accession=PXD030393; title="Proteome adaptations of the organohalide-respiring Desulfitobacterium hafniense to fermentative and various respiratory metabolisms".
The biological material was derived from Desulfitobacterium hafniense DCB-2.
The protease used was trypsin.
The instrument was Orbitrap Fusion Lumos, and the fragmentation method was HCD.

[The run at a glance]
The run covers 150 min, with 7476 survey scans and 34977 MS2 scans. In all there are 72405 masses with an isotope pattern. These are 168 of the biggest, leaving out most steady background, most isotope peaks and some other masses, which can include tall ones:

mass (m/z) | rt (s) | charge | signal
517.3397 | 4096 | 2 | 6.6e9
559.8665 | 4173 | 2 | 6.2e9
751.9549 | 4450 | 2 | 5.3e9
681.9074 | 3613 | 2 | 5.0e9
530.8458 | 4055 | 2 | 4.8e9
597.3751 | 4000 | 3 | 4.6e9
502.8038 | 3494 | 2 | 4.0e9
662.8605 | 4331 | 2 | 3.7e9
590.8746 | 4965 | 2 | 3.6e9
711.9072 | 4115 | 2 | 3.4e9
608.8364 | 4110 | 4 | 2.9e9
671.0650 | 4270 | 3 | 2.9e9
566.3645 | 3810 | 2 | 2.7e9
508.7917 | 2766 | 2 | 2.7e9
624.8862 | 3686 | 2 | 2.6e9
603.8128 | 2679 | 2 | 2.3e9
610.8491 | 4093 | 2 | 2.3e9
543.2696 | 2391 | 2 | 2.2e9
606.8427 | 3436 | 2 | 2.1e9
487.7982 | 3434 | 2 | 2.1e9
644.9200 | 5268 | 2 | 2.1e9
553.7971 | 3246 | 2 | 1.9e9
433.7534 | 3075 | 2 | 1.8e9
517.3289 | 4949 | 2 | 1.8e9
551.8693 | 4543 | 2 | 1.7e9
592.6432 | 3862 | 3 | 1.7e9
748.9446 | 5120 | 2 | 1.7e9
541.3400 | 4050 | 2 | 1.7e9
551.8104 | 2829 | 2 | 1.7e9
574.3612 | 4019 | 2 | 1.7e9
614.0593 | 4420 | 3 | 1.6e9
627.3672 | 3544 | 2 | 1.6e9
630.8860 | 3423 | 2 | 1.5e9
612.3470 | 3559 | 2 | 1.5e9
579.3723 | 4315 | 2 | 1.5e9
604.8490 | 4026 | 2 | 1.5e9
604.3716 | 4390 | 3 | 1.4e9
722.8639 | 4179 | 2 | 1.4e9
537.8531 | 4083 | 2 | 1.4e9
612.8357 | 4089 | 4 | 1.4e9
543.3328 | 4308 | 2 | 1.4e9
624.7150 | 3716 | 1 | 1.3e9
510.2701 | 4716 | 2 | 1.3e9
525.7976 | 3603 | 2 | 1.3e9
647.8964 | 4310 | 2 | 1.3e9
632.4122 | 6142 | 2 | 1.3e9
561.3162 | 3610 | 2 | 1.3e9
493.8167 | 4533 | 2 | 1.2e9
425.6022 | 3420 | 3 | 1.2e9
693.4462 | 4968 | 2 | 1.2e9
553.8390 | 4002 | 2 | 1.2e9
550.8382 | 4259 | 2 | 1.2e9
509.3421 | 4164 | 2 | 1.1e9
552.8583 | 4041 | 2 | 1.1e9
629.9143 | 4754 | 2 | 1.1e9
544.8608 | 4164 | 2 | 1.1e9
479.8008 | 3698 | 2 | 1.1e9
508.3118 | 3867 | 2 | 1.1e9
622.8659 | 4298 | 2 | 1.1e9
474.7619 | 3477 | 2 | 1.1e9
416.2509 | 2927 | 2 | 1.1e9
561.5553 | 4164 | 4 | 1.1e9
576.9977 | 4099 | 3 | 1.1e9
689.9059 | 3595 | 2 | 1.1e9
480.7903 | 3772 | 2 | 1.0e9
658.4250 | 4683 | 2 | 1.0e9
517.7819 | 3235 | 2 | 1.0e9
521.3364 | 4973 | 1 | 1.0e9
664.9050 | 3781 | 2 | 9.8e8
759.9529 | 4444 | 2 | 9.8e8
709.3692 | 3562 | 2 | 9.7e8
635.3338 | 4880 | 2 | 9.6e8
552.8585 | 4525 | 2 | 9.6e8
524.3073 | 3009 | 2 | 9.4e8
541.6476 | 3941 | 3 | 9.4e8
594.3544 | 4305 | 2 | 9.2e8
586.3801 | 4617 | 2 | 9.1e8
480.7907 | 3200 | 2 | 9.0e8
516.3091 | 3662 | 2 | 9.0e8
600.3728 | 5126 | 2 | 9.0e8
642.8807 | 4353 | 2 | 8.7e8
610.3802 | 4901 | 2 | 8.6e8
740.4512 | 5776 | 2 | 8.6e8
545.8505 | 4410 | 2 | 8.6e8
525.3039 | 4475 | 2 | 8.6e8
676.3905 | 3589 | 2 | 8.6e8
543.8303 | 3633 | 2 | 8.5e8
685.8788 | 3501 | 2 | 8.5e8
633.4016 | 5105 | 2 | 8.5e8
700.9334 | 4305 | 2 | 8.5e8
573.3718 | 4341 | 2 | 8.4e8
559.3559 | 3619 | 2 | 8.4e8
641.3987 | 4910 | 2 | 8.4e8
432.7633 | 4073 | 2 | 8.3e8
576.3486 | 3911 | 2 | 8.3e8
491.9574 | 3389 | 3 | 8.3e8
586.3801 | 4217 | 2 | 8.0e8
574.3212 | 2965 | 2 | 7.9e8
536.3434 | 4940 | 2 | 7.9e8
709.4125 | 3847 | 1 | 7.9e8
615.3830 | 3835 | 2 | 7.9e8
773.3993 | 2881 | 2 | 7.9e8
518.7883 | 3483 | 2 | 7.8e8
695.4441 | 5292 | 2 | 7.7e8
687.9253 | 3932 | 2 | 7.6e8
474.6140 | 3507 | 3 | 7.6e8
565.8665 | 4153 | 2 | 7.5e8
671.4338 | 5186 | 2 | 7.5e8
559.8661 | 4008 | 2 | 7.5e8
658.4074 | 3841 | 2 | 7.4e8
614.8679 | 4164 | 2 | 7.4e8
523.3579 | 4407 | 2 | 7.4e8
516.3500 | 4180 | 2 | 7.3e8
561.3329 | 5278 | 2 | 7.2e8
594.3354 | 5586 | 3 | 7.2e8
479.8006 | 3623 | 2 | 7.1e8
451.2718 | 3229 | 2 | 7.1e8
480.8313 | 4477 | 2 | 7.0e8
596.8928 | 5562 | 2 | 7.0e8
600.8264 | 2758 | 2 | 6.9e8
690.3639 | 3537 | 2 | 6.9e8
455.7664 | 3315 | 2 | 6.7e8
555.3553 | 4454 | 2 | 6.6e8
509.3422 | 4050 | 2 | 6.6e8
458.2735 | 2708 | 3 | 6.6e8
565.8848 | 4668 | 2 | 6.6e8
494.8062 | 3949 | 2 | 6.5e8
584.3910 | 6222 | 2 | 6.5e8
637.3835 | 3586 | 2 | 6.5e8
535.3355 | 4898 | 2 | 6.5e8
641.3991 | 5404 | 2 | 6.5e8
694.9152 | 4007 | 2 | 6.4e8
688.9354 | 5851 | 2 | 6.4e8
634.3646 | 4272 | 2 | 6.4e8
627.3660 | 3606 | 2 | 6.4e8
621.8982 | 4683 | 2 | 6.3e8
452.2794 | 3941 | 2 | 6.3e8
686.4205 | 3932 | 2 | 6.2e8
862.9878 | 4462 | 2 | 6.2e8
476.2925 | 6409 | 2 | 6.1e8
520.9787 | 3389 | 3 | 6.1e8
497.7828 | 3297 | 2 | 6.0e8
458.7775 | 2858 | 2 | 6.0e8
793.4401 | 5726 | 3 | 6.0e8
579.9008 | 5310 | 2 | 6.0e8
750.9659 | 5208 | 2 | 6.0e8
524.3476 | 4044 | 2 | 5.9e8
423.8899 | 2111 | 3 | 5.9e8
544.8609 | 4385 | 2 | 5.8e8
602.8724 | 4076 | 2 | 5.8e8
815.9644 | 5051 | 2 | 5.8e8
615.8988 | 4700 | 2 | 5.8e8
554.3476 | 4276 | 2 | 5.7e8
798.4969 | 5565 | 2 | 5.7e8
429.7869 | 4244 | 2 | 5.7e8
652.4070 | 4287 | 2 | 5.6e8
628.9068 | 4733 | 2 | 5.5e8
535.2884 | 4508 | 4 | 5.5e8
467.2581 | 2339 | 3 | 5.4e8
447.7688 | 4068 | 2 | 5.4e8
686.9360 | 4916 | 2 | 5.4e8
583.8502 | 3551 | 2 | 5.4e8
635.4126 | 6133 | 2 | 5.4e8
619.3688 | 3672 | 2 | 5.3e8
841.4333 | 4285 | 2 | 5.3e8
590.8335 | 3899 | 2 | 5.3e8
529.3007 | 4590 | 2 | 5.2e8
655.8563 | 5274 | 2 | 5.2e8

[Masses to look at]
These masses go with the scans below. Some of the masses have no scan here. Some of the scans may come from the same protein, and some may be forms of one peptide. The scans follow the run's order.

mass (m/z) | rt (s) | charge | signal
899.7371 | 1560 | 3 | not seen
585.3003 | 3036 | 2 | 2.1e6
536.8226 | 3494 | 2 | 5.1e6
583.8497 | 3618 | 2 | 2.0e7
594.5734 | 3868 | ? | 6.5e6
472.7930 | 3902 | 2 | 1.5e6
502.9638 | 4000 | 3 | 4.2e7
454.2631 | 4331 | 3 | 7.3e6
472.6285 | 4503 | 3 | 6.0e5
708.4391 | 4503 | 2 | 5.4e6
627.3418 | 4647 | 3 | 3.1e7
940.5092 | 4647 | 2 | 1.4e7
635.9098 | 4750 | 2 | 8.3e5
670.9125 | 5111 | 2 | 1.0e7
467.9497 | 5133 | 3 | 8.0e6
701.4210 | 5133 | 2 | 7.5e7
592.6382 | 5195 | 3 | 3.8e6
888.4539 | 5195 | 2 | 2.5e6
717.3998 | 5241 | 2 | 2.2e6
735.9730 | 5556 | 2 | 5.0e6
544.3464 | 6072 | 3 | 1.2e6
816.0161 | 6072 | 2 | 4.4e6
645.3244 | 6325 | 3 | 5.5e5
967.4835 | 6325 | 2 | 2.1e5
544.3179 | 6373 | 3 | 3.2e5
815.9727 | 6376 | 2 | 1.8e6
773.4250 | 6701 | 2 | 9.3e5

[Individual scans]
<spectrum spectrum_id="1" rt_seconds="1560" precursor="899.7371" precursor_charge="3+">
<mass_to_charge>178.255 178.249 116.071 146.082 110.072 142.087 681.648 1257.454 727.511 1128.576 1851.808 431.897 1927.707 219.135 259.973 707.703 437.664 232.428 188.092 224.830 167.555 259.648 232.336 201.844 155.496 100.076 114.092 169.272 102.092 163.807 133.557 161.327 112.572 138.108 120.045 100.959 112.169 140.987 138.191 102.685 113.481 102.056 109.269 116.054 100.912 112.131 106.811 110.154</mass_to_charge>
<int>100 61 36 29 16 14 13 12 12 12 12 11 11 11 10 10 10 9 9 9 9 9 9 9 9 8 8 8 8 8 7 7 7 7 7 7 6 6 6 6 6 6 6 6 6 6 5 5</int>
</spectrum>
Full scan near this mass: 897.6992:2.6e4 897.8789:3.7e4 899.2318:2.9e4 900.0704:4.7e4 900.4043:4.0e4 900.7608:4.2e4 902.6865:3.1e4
Interpreted peaks: none made
Assignment: unidentified

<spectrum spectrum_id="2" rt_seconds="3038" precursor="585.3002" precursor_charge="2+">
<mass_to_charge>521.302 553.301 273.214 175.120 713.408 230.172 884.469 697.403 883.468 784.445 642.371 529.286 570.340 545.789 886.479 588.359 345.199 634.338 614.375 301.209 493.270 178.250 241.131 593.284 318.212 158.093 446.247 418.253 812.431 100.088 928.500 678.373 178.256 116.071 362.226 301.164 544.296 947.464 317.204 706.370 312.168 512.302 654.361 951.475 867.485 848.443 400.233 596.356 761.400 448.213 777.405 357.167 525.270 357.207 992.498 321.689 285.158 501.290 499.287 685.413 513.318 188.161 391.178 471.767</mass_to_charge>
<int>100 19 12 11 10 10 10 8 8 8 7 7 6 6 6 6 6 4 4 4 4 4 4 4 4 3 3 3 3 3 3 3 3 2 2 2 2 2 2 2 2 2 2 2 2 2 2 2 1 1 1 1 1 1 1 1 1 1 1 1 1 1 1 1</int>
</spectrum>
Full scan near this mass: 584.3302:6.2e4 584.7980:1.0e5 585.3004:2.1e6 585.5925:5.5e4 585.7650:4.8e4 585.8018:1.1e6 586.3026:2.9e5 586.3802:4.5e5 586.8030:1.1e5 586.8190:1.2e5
Interpreted peaks: {"175.12": "y1", "345.20": "b1", "446.25": "b2", "593.28": "b3", "706.37": "b4", "777.41": "b5", "848.44": "b6", "158.09": "y1-NH3", "400.23": "y4-CH4SO", "513.32": "y5-CH4SO", "761.40": "y7-CH4SO", "529.29": "b3-CH4SO", "642.37": "b4-CH4SO", "713.41": "b5-CH4SO", "784.45": "b6-CH4SO", "317.20": "a1", "418.25": "a2", "678.37": "a4", "553.30": "precursor-CH4SO++", "230.17": "tag ion"}
Assignment: (tmt)-DTM(ox)IAAM(ox)R (90%)

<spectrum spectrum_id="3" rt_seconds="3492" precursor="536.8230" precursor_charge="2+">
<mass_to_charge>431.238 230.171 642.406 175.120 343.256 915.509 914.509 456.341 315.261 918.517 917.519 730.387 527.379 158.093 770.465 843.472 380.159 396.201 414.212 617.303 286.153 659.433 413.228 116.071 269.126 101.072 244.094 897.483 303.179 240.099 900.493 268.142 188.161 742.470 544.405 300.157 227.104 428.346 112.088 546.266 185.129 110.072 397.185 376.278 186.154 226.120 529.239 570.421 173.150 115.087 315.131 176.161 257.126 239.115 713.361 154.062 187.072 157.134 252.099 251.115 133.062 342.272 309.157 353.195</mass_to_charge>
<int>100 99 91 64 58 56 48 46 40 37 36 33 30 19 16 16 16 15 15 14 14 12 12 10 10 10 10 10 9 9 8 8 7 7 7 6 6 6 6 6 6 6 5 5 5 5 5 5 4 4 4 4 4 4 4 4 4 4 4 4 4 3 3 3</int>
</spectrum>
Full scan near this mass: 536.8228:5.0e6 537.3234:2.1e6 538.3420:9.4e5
Interpreted peaks: {"175.12": "y1", "303.18": "y2", "431.24": "y3", "546.27": "y4", "617.30": "y5", "309.16": "y5++", "730.39": "y6", "343.26": "b1", "456.34": "b2", "527.38": "b3", "642.41": "b4", "770.47": "b5", "158.09": "y1-NH3", "286.15": "y2-NH3", "413.23": "y3-H2O", "414.21": "y3-NH3", "529.24": "y4-NH3", "713.36": "y6-NH3", "315.26": "a1", "428.35": "a2", "742.47": "a5", "157.13": "internal-IA-CO", "185.13": "internal-IA", "187.07": "internal-AD", "244.09": "internal-DQ", "257.13": "internal-QQ", "300.16": "internal-IAD", "315.13": "internal-ADQ", "101.07": "imm Q", "112.09": "imm R-NH3", "230.17": "tag ion"}
Assignment: (tmt)-IIADQQR (99%)

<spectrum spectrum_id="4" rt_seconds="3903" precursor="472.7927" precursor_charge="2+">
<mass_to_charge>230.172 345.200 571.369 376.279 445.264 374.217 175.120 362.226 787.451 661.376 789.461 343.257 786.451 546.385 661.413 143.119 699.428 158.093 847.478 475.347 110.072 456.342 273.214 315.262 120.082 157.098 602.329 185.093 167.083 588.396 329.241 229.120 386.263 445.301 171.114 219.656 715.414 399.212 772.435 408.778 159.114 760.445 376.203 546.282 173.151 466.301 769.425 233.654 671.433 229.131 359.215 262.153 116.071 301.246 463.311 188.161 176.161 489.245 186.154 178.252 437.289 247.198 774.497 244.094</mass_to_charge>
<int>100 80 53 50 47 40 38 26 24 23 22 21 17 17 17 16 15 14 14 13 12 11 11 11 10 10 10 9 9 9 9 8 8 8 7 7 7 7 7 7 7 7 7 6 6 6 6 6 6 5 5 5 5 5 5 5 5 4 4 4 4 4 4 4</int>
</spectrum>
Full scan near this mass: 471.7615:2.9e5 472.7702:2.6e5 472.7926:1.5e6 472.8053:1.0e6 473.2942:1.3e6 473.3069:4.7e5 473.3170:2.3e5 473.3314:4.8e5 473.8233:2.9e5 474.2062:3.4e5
Interpreted peaks: {"175.12": "y1", "374.22": "y4", "489.25": "y5", "602.33": "y6", "343.26": "b1", "456.34": "b2", "571.37": "b3", "699.43": "b5", "158.09": "y1-NH3", "229.13": "y2-NH3", "315.26": "a1", "671.43": "a5", "244.09": "internal-DGA", "230.17": "tag ion"}
Assignment: (tmt)-LLDGAAR (95%)

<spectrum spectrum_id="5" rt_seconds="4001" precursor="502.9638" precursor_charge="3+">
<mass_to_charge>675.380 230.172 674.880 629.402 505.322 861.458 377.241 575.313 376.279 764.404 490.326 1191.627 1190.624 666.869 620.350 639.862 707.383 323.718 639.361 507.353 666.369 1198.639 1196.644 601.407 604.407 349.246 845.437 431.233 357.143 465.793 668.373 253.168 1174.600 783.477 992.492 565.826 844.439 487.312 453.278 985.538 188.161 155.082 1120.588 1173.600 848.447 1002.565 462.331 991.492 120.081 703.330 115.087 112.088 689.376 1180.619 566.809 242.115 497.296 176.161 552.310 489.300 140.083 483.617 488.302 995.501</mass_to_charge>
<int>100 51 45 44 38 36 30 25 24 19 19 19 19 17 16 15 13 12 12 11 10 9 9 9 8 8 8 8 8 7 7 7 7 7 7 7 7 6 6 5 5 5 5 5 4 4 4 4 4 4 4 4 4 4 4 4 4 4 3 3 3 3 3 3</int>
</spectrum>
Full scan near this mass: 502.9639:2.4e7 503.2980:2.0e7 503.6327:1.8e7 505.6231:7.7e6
Interpreted peaks: {"376.28": "y1", "505.32": "y2", "253.17": "y2++", "620.35": "y3", "707.38": "y4", "764.40": "y5", "861.46": "y6", "431.23": "y6++", "565.83": "y8++", "377.24": "b1", "490.33": "b2", "323.72": "b3++", "1002.57": "b7", "487.31": "y2-H2O", "689.38": "y4-H2O", "844.44": "y6-NH3", "629.40": "b3-NH3", "783.48": "b5-NH3", "985.54": "b7-NH3", "349.25": "a1", "462.33": "a2", "242.12": "internal-PGS", "357.14": "internal-PGSD", "112.09": "imm R-NH3", "120.08": "imm F", "230.17": "tag ion"}
Assignment: (tmt)-FLRPGSDEK(tmt) (99%)

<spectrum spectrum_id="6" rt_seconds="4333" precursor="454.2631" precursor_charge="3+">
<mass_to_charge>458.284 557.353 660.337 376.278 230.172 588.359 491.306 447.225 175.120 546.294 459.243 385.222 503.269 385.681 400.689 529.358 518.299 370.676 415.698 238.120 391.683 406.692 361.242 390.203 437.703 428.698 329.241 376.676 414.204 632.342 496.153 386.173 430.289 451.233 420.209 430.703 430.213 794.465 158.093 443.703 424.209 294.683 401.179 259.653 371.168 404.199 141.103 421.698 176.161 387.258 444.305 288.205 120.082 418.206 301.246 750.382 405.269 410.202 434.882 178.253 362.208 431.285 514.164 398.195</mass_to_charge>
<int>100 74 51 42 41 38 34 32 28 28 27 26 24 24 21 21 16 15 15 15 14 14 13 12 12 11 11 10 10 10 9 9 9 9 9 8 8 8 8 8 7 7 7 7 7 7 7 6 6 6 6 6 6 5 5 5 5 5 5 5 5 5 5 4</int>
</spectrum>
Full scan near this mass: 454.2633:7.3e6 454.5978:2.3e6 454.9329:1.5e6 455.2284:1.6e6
Interpreted peaks: {"376.28": "y1", "491.31": "y2", "588.36": "y3", "294.68": "y3++", "390.20": "b1", "447.23": "b2", "546.29": "b3", "660.34": "b4", "362.21": "a1", "518.30": "a3", "632.34": "a4", "230.17": "tag ion"}
Assignment: (tmt)-C(cam)GVNLPDK(tmt) (99%)

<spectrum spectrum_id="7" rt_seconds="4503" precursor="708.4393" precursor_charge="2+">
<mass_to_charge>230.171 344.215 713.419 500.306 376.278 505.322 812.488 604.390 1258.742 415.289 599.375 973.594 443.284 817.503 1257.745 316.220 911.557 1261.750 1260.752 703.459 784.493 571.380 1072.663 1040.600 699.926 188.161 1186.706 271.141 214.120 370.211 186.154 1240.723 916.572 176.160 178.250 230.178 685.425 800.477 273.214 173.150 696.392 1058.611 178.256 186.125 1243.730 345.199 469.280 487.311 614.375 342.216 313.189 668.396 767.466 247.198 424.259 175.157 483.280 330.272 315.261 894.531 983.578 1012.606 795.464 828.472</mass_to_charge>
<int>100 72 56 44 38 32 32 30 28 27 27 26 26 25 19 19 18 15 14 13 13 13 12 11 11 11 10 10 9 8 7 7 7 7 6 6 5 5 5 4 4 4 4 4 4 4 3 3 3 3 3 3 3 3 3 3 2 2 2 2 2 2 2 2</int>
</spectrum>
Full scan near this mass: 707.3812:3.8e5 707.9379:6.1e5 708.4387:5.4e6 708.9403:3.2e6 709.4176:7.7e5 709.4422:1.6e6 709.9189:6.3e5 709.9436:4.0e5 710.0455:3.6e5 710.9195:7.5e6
Interpreted peaks: {"376.28": "y1", "505.32": "y2", "604.39": "y3", "703.46": "y4", "817.50": "y5", "916.57": "y6", "973.59": "y7", "1072.66": "y8", "344.22": "b1", "443.28": "b2", "500.31": "b3", "599.38": "b4", "713.42": "b5", "812.49": "b6", "911.56": "b7", "1040.60": "b8", "487.31": "y2-H2O", "800.48": "y5-NH3", "483.28": "b3-NH3", "696.39": "b5-NH3", "795.46": "b6-NH3", "894.53": "b7-NH3", "316.22": "a1", "415.29": "a2", "571.38": "a4", "685.43": "a5", "784.49": "a6", "1012.61": "a8", "699.93": "precursor-NH3++", "186.13": "internal-VN-CO", "214.12": "internal-VN", "271.14": "internal-GVN", "313.19": "internal-VNV", "370.21": "internal-VGVN", "230.17": "tag ion"}
Assignment: (tmt)-NVGVNVVEK(tmt) (99%)

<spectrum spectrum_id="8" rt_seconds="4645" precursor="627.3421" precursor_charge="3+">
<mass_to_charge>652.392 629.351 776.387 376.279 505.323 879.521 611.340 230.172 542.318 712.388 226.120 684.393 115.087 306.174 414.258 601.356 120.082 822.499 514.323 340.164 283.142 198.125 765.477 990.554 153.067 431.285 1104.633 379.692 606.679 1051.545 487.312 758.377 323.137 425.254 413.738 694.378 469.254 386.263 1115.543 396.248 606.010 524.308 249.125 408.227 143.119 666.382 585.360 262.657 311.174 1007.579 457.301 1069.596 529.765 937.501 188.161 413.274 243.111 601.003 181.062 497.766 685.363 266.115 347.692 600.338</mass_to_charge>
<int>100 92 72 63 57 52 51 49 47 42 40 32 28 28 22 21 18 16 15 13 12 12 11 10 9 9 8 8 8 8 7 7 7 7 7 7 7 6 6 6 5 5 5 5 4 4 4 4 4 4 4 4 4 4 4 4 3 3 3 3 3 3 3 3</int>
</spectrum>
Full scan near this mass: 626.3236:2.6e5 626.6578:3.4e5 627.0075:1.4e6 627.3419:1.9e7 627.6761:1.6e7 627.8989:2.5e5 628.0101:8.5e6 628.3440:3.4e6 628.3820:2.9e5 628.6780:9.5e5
Interpreted peaks: {"376.28": "y1", "505.32": "y2", "652.39": "y3", "765.48": "y4", "822.50": "y5", "879.52": "y6", "1007.58": "y7", "1104.63": "y8", "414.26": "b2", "542.32": "b3", "629.35": "b4", "776.39": "b5", "1115.54": "b9", "487.31": "y2-H2O", "990.55": "y7-NH3", "396.25": "b2-H2O", "524.31": "b3-H2O", "611.34": "b4-H2O", "712.39": "b5-CH4SO", "758.38": "b5-H2O", "937.50": "b7-CH4SO", "1051.55": "b9-CH4SO", "386.26": "a2", "514.32": "a3", "601.36": "a4", "606.01": "precursor-CH4SO+++", "198.13": "internal-PQ-CO", "226.12": "internal-PQ", "243.11": "internal-QGG", "283.14": "internal-PQG", "340.16": "internal-PQGG", "120.08": "imm F", "230.17": "tag ion"}
Assignment: (tmt)-PSQSM(ox)PQGGIFEK(tmt) (99%)

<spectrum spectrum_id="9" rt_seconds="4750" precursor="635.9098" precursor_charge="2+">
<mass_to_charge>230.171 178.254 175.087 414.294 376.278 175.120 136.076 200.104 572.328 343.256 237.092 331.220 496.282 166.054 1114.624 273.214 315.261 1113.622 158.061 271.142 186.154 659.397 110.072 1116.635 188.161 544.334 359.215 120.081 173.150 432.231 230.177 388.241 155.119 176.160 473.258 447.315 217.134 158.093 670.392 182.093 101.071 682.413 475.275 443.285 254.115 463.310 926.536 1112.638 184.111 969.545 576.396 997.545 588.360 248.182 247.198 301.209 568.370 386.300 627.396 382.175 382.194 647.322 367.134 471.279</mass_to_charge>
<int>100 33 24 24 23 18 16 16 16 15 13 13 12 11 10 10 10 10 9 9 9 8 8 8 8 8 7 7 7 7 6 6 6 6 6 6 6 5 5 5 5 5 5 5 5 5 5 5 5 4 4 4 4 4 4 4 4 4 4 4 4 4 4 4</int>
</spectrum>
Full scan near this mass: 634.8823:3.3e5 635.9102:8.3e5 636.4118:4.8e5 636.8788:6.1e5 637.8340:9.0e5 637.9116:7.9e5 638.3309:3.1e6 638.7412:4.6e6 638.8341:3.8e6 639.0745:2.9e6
Interpreted peaks: none made
Assignment: not identified

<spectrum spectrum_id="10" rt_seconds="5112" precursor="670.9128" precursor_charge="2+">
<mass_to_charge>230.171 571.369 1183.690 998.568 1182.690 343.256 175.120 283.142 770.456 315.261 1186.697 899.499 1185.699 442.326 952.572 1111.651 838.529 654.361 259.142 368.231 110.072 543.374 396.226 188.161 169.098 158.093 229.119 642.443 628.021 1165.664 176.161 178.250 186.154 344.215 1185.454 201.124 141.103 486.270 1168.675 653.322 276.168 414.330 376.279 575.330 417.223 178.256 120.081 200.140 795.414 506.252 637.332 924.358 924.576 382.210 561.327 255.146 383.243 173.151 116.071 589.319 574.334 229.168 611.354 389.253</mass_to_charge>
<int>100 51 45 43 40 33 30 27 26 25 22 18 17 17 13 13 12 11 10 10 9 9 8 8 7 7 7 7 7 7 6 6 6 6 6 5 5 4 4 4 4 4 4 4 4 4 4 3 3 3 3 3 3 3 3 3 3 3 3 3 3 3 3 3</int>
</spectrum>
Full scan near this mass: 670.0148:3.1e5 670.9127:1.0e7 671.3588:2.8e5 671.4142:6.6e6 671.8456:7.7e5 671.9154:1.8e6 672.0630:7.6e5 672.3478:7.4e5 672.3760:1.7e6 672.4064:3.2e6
Interpreted peaks: {"175.12": "y1", "276.17": "y2", "389.25": "y3", "574.33": "y5", "770.46": "y7", "899.50": "y8", "998.57": "y9", "343.26": "b1", "442.33": "b2", "571.37": "b3", "838.53": "b6", "952.57": "b7", "158.09": "y1-NH3", "259.14": "y2-NH3", "486.27": "y4-NH3", "654.36": "y6-NH3", "315.26": "a1", "414.33": "a2", "543.37": "a3", "924.58": "a7", "141.10": "internal-PA-CO", "169.10": "internal-PA", "201.12": "internal-VE-CO", "229.12": "internal-VE", "283.14": "internal-PAN", "382.21": "internal-VPAN", "396.23": "internal-PANI", "230.17": "tag ion"}
Assignment: (tmt)-IVEVPANITR (99%)

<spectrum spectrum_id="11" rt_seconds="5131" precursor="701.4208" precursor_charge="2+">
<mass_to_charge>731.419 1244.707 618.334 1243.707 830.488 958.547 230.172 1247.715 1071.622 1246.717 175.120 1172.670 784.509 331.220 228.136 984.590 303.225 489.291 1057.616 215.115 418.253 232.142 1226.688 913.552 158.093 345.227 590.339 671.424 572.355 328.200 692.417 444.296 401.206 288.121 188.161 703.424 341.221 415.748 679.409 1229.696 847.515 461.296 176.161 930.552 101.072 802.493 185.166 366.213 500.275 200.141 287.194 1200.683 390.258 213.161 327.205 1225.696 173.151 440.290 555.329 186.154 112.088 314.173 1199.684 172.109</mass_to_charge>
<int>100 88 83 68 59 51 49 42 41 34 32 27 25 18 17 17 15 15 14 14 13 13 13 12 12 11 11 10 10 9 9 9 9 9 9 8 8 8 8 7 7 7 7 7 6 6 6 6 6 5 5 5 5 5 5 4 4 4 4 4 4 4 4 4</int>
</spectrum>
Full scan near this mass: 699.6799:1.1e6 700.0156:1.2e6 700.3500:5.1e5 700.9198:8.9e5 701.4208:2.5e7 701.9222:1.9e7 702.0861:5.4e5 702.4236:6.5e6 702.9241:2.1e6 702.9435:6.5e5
Interpreted peaks: {"175.12": "y1", "232.14": "y2", "345.23": "y3", "444.30": "y4", "572.36": "y5", "671.42": "y6", "784.51": "y7", "913.55": "y8", "984.59": "y9", "1071.62": "y10", "331.22": "b1", "418.25": "b2", "489.29": "b3", "618.33": "b4", "731.42": "b5", "830.49": "b6", "958.55": "b7", "1057.62": "b8", "158.09": "y1-NH3", "215.12": "y2-NH3", "328.20": "y3-NH3", "555.33": "y5-NH3", "303.23": "a1", "390.26": "a2", "461.30": "a3", "590.34": "a4", "703.42": "a5", "802.49": "a6", "930.55": "a7", "692.42": "precursor-H2O++", "185.17": "internal-LV-CO", "200.14": "internal-VQ-CO", "213.16": "internal-LV", "228.14": "internal-VQ", "288.12": "internal-SAE", "314.17": "internal-AEL", "327.21": "internal-VQV", "341.22": "internal-LVQ", "401.21": "internal-SAEL", "440.29": "internal-LVQV", "101.07": "imm Q", "112.09": "imm R-NH3", "230.17": "tag ion"}
Assignment: (tmt)-TSAELVQVIGR (99%)

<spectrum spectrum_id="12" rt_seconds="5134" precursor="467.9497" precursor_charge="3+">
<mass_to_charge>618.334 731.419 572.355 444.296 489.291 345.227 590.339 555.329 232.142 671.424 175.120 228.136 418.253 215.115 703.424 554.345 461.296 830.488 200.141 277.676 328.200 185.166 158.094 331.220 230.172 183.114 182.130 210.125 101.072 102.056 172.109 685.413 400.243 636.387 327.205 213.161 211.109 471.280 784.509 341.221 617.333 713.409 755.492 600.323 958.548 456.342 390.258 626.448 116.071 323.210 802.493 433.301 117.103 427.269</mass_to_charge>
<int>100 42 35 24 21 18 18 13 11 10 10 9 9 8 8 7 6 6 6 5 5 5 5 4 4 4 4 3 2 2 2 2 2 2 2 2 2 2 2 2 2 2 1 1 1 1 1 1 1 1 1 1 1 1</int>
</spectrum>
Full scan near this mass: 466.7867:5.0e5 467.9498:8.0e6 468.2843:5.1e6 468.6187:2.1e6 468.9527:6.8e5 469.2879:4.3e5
Same neutral mass as scan 11, at another charge and at about the same time. The peaks in common include scan 11's b7, y1, y2, y3, y4, y5, y6 and y7.
Interpreted peaks: {"175.12": "y1", "232.14": "y2", "345.23": "y3", "444.30": "y4", "572.36": "y5", "671.42": "y6", "784.51": "y7", "331.22": "b1", "418.25": "b2", "489.29": "b3", "618.33": "b4", "731.42": "b5", "830.49": "b6", "958.55": "b7", "158.09": "y1-NH3", "215.12": "y2-NH3", "328.20": "y3-NH3", "427.27": "y4-NH3", "555.33": "y5-NH3", "400.24": "b2-H2O", "471.28": "b3-H2O", "600.32": "b4-H2O", "713.41": "b5-H2O", "390.26": "a2", "461.30": "a3", "590.34": "a4", "703.42": "a5", "802.49": "a6", "185.17": "internal-LV-CO", "200.14": "internal-VQ-CO", "213.16": "internal-LV", "228.14": "internal-VQ", "327.21": "internal-VQV", "341.22": "internal-LVQ", "101.07": "imm Q", "102.06": "imm E", "230.17": "tag ion"}
Assignment: (tmt)-TSAELVQVIGR (99%)

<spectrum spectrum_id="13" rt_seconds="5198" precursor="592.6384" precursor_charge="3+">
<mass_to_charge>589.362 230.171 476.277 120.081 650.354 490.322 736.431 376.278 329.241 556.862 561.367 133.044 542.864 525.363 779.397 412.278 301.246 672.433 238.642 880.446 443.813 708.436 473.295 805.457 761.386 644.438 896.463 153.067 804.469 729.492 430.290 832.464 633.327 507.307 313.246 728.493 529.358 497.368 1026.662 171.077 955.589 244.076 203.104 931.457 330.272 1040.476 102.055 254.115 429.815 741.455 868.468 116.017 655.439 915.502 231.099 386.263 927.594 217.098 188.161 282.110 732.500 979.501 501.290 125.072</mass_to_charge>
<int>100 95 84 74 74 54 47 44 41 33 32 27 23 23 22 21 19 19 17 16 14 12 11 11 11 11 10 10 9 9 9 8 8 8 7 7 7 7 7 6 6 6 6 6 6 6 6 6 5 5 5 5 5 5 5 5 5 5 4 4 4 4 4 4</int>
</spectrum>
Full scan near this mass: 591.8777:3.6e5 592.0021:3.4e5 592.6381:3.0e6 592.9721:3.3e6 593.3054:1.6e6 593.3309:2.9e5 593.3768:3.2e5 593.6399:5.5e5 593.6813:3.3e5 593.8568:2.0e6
Interpreted peaks: {"376.28": "y1", "490.32": "y2", "650.35": "y3", "779.40": "y4", "880.45": "y5", "1040.48": "y6", "329.24": "b1", "736.43": "b4", "896.46": "b5", "473.30": "y2-NH3", "633.33": "y3-NH3", "761.39": "y4-H2O", "979.50": "b6-H2O", "301.25": "a1", "708.44": "a4", "868.47": "a5", "102.06": "imm E", "133.04": "imm C(cam)", "230.17": "tag ion"}
Assignment: (tmt)-VMLYC(cam)TEC(cam)NK(tmt) (99%)

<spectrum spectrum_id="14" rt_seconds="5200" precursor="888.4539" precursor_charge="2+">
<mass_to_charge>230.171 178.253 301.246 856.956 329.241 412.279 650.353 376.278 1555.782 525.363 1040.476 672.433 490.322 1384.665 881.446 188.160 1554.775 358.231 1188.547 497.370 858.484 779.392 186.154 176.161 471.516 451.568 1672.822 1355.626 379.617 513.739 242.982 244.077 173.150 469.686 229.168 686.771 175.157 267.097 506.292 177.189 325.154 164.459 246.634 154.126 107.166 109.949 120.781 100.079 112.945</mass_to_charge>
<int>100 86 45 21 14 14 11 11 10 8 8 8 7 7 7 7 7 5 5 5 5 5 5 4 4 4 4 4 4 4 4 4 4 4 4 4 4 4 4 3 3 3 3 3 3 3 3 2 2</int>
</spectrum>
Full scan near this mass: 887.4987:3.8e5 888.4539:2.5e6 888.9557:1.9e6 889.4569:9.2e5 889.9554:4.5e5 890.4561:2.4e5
Same neutral mass as scan 13, at another charge and at about the same time. Recurring here: scan 13's b1, y1, y2, y3, y4 and y6.
Interpreted peaks: {"376.28": "y1", "490.32": "y2", "650.35": "y3", "779.39": "y4", "1040.48": "y6", "329.24": "b1", "301.25": "a1", "230.17": "tag ion"}
Assignment: (tmt)-VMLYC(cam)TEC(cam)NK(tmt) (90%)

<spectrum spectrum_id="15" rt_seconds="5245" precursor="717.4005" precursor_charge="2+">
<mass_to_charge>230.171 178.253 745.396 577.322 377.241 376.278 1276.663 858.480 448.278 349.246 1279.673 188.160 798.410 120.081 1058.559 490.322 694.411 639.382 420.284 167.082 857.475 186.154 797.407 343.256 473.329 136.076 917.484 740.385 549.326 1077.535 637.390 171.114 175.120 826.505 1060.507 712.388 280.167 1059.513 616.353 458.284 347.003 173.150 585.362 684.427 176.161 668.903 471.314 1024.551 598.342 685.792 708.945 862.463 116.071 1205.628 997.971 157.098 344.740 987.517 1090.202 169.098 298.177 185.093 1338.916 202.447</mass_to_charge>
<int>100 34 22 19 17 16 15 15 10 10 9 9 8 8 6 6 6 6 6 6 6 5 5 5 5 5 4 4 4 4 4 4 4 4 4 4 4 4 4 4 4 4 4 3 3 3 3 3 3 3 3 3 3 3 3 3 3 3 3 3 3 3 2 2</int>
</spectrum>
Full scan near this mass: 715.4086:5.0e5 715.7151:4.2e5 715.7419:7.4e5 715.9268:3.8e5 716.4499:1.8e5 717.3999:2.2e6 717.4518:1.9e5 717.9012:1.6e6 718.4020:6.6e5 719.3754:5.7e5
Interpreted peaks: {"376.28": "y1", "490.32": "y2", "637.39": "y3", "694.41": "y4", "857.48": "y5", "377.24": "b1", "448.28": "b2", "577.32": "b3", "740.39": "b4", "797.41": "b5", "349.25": "a1", "420.28": "a2", "549.33": "a3", "712.39": "a4", "120.08": "imm F", "136.08": "imm Y", "230.17": "tag ion"}
Assignment: (tmt)-FAEYGFNK(tmt) (99%)

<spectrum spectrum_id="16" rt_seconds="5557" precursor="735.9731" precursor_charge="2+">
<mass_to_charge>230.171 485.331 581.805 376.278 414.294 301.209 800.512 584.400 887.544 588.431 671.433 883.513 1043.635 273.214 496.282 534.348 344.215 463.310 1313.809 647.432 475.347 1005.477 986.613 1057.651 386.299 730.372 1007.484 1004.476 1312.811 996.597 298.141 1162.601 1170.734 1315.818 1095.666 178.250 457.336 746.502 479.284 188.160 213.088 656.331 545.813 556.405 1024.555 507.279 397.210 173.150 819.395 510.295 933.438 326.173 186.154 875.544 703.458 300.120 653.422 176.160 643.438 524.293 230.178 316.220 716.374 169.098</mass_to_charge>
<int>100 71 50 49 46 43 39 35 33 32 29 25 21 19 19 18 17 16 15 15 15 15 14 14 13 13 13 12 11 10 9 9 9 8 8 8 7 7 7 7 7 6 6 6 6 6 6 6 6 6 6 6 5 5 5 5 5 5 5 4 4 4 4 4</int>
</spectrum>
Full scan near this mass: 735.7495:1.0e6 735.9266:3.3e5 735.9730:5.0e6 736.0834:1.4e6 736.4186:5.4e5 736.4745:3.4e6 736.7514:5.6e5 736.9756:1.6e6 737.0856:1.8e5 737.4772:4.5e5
Interpreted peaks: {"376.28": "y1", "475.35": "y2", "588.43": "y3", "703.46": "y4", "800.51": "y5", "887.54": "y6", "986.61": "y7", "1057.65": "y8", "1170.73": "y9", "301.21": "b1", "414.29": "b2", "485.33": "b3", "584.40": "b4", "671.43": "b5", "883.51": "b7", "996.60": "b8", "1095.67": "b9", "653.42": "b5-H2O", "273.21": "a1", "386.30": "a2", "457.34": "a3", "556.41": "a4", "643.44": "a5", "213.09": "internal-PD", "300.12": "internal-SPD", "326.17": "internal-PDL", "230.17": "tag ion"}
Assignment: (tmt)-ALAVSPDLVK(tmt) (99%)

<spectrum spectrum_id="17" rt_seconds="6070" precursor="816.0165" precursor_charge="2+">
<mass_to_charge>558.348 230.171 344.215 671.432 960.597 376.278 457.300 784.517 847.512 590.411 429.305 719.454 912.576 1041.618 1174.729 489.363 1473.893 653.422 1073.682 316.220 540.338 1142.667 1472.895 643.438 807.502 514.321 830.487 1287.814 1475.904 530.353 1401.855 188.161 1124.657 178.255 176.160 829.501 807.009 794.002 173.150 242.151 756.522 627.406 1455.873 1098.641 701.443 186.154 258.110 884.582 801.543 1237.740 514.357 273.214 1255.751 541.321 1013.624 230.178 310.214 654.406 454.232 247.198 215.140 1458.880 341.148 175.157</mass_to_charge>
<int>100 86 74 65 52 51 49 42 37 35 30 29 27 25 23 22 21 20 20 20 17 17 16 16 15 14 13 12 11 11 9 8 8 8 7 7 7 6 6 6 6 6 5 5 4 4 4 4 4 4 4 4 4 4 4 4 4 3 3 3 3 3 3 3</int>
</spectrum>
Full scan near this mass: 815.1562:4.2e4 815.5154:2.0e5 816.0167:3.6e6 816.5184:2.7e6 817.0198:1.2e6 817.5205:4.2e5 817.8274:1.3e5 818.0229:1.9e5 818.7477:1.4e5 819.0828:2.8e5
Interpreted peaks: {"376.28": "y1", "489.36": "y2", "590.41": "y3", "719.45": "y4", "847.51": "y5", "960.60": "y6", "1073.68": "y7", "1174.73": "y8", "1287.81": "y9", "344.22": "b1", "457.30": "b2", "558.35": "b3", "671.43": "b4", "784.52": "b5", "912.58": "b6", "1041.62": "b7", "1142.67": "b8", "1255.75": "b9", "701.44": "y4-H2O", "829.50": "y5-H2O", "830.49": "y5-NH3", "540.34": "b3-H2O", "541.32": "b3-NH3", "653.42": "b4-H2O", "654.41": "b4-NH3", "1124.66": "b8-H2O", "1237.74": "b9-H2O", "316.22": "a1", "429.31": "a2", "530.35": "a3", "643.44": "a4", "756.52": "a5", "884.58": "a6", "1013.62": "a7", "807.01": "precursor-H2O++", "807.50": "precursor-NH3++", "215.14": "internal-LT", "242.15": "internal-IQ", "258.11": "internal-QE", "230.17": "tag ion"}
Assignment: (tmt)-NLTIIQETLK(tmt) (99%)

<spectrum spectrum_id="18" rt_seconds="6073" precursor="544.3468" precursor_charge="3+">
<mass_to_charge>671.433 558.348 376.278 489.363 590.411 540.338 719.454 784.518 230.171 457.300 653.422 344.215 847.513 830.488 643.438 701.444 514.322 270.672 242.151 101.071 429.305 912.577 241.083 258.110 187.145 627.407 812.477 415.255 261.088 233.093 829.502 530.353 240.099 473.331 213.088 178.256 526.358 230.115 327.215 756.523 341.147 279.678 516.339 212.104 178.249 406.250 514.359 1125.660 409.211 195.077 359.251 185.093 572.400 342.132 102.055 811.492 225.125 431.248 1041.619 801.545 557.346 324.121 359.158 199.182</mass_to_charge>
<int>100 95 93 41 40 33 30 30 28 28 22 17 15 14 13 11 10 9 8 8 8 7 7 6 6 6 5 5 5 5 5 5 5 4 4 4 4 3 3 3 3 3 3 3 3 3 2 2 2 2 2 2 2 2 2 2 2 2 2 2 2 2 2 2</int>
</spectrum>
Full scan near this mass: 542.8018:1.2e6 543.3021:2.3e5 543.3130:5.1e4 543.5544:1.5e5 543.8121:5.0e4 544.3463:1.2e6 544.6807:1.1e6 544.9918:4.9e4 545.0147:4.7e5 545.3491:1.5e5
Same neutral mass as scan 17, at another charge and at about the same time. Recurring here: that scan's b5, b6, b7, y1, y2, y3, y4 and y5.
Interpreted peaks: {"376.28": "y1", "489.36": "y2", "590.41": "y3", "719.45": "y4", "847.51": "y5", "344.22": "b1", "457.30": "b2", "558.35": "b3", "671.43": "b4", "784.52": "b5", "912.58": "b6", "1041.62": "b7", "359.25": "y1-NH3", "572.40": "y3-H2O", "701.44": "y4-H2O", "829.50": "y5-H2O", "830.49": "y5-NH3", "415.26": "y5-H2O++", "540.34": "b3-H2O", "653.42": "b4-H2O", "429.31": "a2", "530.35": "a3", "643.44": "a4", "756.52": "a5", "230.12": "internal-QE-CO", "240.10": "internal-QE-H2O", "242.15": "internal-IQ", "258.11": "internal-QE", "341.15": "internal-QET-H2O", "359.16": "internal-QET", "101.07": "imm Q", "102.06": "imm E", "230.17": "tag ion"}
Assignment: (tmt)-NLTIIQETLK(tmt) (99%)

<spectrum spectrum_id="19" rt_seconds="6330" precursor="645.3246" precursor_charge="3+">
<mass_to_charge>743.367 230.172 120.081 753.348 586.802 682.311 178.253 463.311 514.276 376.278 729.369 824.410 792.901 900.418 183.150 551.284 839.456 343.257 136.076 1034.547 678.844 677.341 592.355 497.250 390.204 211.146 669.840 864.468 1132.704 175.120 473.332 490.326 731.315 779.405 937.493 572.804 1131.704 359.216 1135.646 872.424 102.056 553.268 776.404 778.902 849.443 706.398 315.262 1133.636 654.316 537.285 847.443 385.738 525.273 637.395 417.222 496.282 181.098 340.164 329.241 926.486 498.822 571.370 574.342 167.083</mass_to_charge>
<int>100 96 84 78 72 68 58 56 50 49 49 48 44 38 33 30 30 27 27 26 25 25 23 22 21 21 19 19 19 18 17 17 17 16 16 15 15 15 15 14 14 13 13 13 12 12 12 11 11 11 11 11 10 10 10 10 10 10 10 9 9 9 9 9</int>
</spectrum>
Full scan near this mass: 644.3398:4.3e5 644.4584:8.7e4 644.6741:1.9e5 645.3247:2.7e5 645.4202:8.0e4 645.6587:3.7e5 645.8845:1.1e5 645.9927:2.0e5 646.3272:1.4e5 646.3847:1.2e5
Interpreted peaks: {"175.12": "y1", "417.22": "y3", "514.28": "y4", "677.34": "y5", "824.41": "y6", "937.49": "y7", "1034.55": "y8", "390.20": "b1", "553.27": "b2", "682.31": "b3", "753.35": "b4", "900.42": "b5", "497.25": "y4-NH3", "525.27": "a2", "654.32": "a3", "872.42": "a5", "340.16": "internal-PNQ", "102.06": "imm E", "120.08": "imm F", "136.08": "imm Y", "230.17": "tag ion"}
Assignment: (tmt)-C(cam)YEAFPLFYPNQR (99%)

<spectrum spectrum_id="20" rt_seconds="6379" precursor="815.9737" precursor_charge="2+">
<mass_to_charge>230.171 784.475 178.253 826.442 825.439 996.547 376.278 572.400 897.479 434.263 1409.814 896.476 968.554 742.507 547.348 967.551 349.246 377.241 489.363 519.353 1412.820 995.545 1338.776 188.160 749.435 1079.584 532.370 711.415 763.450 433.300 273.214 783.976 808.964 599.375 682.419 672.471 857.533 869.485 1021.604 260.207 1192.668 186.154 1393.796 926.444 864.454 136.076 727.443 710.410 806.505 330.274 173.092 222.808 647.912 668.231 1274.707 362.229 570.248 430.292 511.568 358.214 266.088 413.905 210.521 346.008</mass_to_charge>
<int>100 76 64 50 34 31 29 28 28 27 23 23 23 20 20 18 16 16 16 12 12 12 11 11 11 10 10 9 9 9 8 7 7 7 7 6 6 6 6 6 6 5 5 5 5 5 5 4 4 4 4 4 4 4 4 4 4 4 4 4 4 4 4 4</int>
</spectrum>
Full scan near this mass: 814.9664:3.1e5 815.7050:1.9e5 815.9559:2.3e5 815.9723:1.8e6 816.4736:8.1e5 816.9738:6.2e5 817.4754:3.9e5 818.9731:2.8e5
Interpreted peaks: {"376.28": "y1", "489.36": "y2", "806.51": "y5", "377.24": "b1", "434.26": "b2", "547.35": "b3", "710.41": "b4", "825.44": "b5", "896.48": "b6", "995.55": "b7", "572.40": "y3-CH4SO", "742.51": "y5-CH4SO", "857.53": "y6-CH4SO", "349.25": "a1", "519.35": "a3", "682.42": "a4", "967.55": "a7", "783.98": "precursor-CH4SO++", "136.08": "imm Y", "230.17": "tag ion", "968.55": "a7 13C"}
Assignment: (tmt)-FGLYDAVM(ox)LK(tmt) (99%)

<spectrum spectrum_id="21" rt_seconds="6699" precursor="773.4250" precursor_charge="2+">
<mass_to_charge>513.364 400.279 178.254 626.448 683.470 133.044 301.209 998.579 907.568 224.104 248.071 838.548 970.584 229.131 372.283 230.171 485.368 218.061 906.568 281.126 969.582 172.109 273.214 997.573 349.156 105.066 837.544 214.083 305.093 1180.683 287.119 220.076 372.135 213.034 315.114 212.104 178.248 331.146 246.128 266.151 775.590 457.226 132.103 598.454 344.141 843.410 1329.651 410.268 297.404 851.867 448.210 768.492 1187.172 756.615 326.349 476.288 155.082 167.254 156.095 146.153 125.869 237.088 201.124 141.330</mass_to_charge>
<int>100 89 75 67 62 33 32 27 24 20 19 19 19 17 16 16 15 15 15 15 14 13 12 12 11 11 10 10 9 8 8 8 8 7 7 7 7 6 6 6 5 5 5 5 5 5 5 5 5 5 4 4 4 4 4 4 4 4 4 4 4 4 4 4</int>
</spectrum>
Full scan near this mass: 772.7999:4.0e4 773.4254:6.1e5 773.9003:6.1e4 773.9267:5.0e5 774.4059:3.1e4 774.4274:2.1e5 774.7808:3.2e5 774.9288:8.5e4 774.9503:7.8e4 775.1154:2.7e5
Interpreted peaks: none made
Assignment: no peptide assigned

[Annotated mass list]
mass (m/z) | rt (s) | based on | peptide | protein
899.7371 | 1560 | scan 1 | no label | -
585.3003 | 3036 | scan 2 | (tmt)-DTM(ox)IAAM(ox)R | 2-dehydropantoate 2-reductase (B8G1D5)
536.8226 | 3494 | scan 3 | (tmt)-IIADQQR | 2-dehydropantoate 2-reductase (B8G1D5)
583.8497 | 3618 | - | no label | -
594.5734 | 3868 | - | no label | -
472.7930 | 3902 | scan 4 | (tmt)-LLDGAAR | DNA polymerase III subunit alpha (B8FTK4)
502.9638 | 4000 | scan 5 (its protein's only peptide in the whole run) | (tmt)-FLRPGSDEK(tmt) | Na+/solute symporter (B8FP52) (rests on one peptide)
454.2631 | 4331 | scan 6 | (tmt)-C(cam)GVNLPDK(tmt) | rplX
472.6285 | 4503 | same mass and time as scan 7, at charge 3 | (tmt)-NVGVNVVEK(tmt) | DNA polymerase III subunit alpha (B8FTK4)
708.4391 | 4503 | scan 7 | (tmt)-NVGVNVVEK(tmt) | DNA polymerase III subunit alpha (B8FTK4)
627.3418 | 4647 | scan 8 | (tmt)-PSQSM(ox)PQGGIFEK(tmt) | rplX
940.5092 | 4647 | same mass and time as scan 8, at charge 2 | (tmt)-PSQSM(ox)PQGGIFEK(tmt) | rplX
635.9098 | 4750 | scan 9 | no label | -
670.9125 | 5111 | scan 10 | (tmt)-IVEVPANITR | Periplasmic binding protein (B8FUK0)
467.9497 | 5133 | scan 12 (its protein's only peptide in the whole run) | (tmt)-TSAELVQVIGR | CRM domain-containing protein (B8FUR8) (rests on one peptide)
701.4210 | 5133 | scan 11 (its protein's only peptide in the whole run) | (tmt)-TSAELVQVIGR | CRM domain-containing protein (B8FUR8) (rests on one peptide)
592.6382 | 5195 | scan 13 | (tmt)-VMLYC(cam)TEC(cam)NK(tmt) | rplX
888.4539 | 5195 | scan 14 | (tmt)-VMLYC(cam)TEC(cam)NK(tmt) | rplX
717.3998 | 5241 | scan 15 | (tmt)-FAEYGFNK(tmt) | DNA polymerase III subunit alpha (B8FTK4)
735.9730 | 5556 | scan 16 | (tmt)-ALAVSPDLVK(tmt) | DNA polymerase III subunit alpha (B8FTK4)
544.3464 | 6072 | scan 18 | (tmt)-NLTIIQETLK(tmt) | DNA polymerase III subunit alpha (B8FTK4)
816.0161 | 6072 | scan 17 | (tmt)-NLTIIQETLK(tmt) | DNA polymerase III subunit alpha (B8FTK4)
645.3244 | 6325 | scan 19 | (tmt)-C(cam)YEAFPLFYPNQR | DNA polymerase III subunit alpha (B8FTK4)
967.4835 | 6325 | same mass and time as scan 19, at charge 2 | (tmt)-C(cam)YEAFPLFYPNQR | DNA polymerase III subunit alpha (B8FTK4)
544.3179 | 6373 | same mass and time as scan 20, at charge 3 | (tmt)-FGLYDAVM(ox)LK(tmt) | Probable nicotinate-nucleotide pyrophosphorylase [carboxylating] (B8FZE3)
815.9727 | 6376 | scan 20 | (tmt)-FGLYDAVM(ox)LK(tmt) | Probable nicotinate-nucleotide pyrophosphorylase [carboxylating] (B8FZE3)
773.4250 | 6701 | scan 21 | no label | -

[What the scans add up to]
- Scans 2 and 3: 2 peptides of 2-dehydropantoate 2-reductase (Dhaf_3165, B8G1D5). These scans cover residues 33-39 and 215-222 of its 305 residues.
- Scans 4, 7, 15, 16, 17, 18 and 19: 6 peptides of DNA polymerase III subunit alpha (Dhaf_2410, B8FTK4). These scans cover residues 14-20, 301-313, 469-478, 556-565, 746-753 and 834-842 of its 1190 residues.
- Scans 6, 8, 13 and 14: 3 peptides of Large ribosomal subunit protein uL24 (rplX, Q250M1). These scans cover residues 54-66, 75-84 and 104-111 of its 112 residues.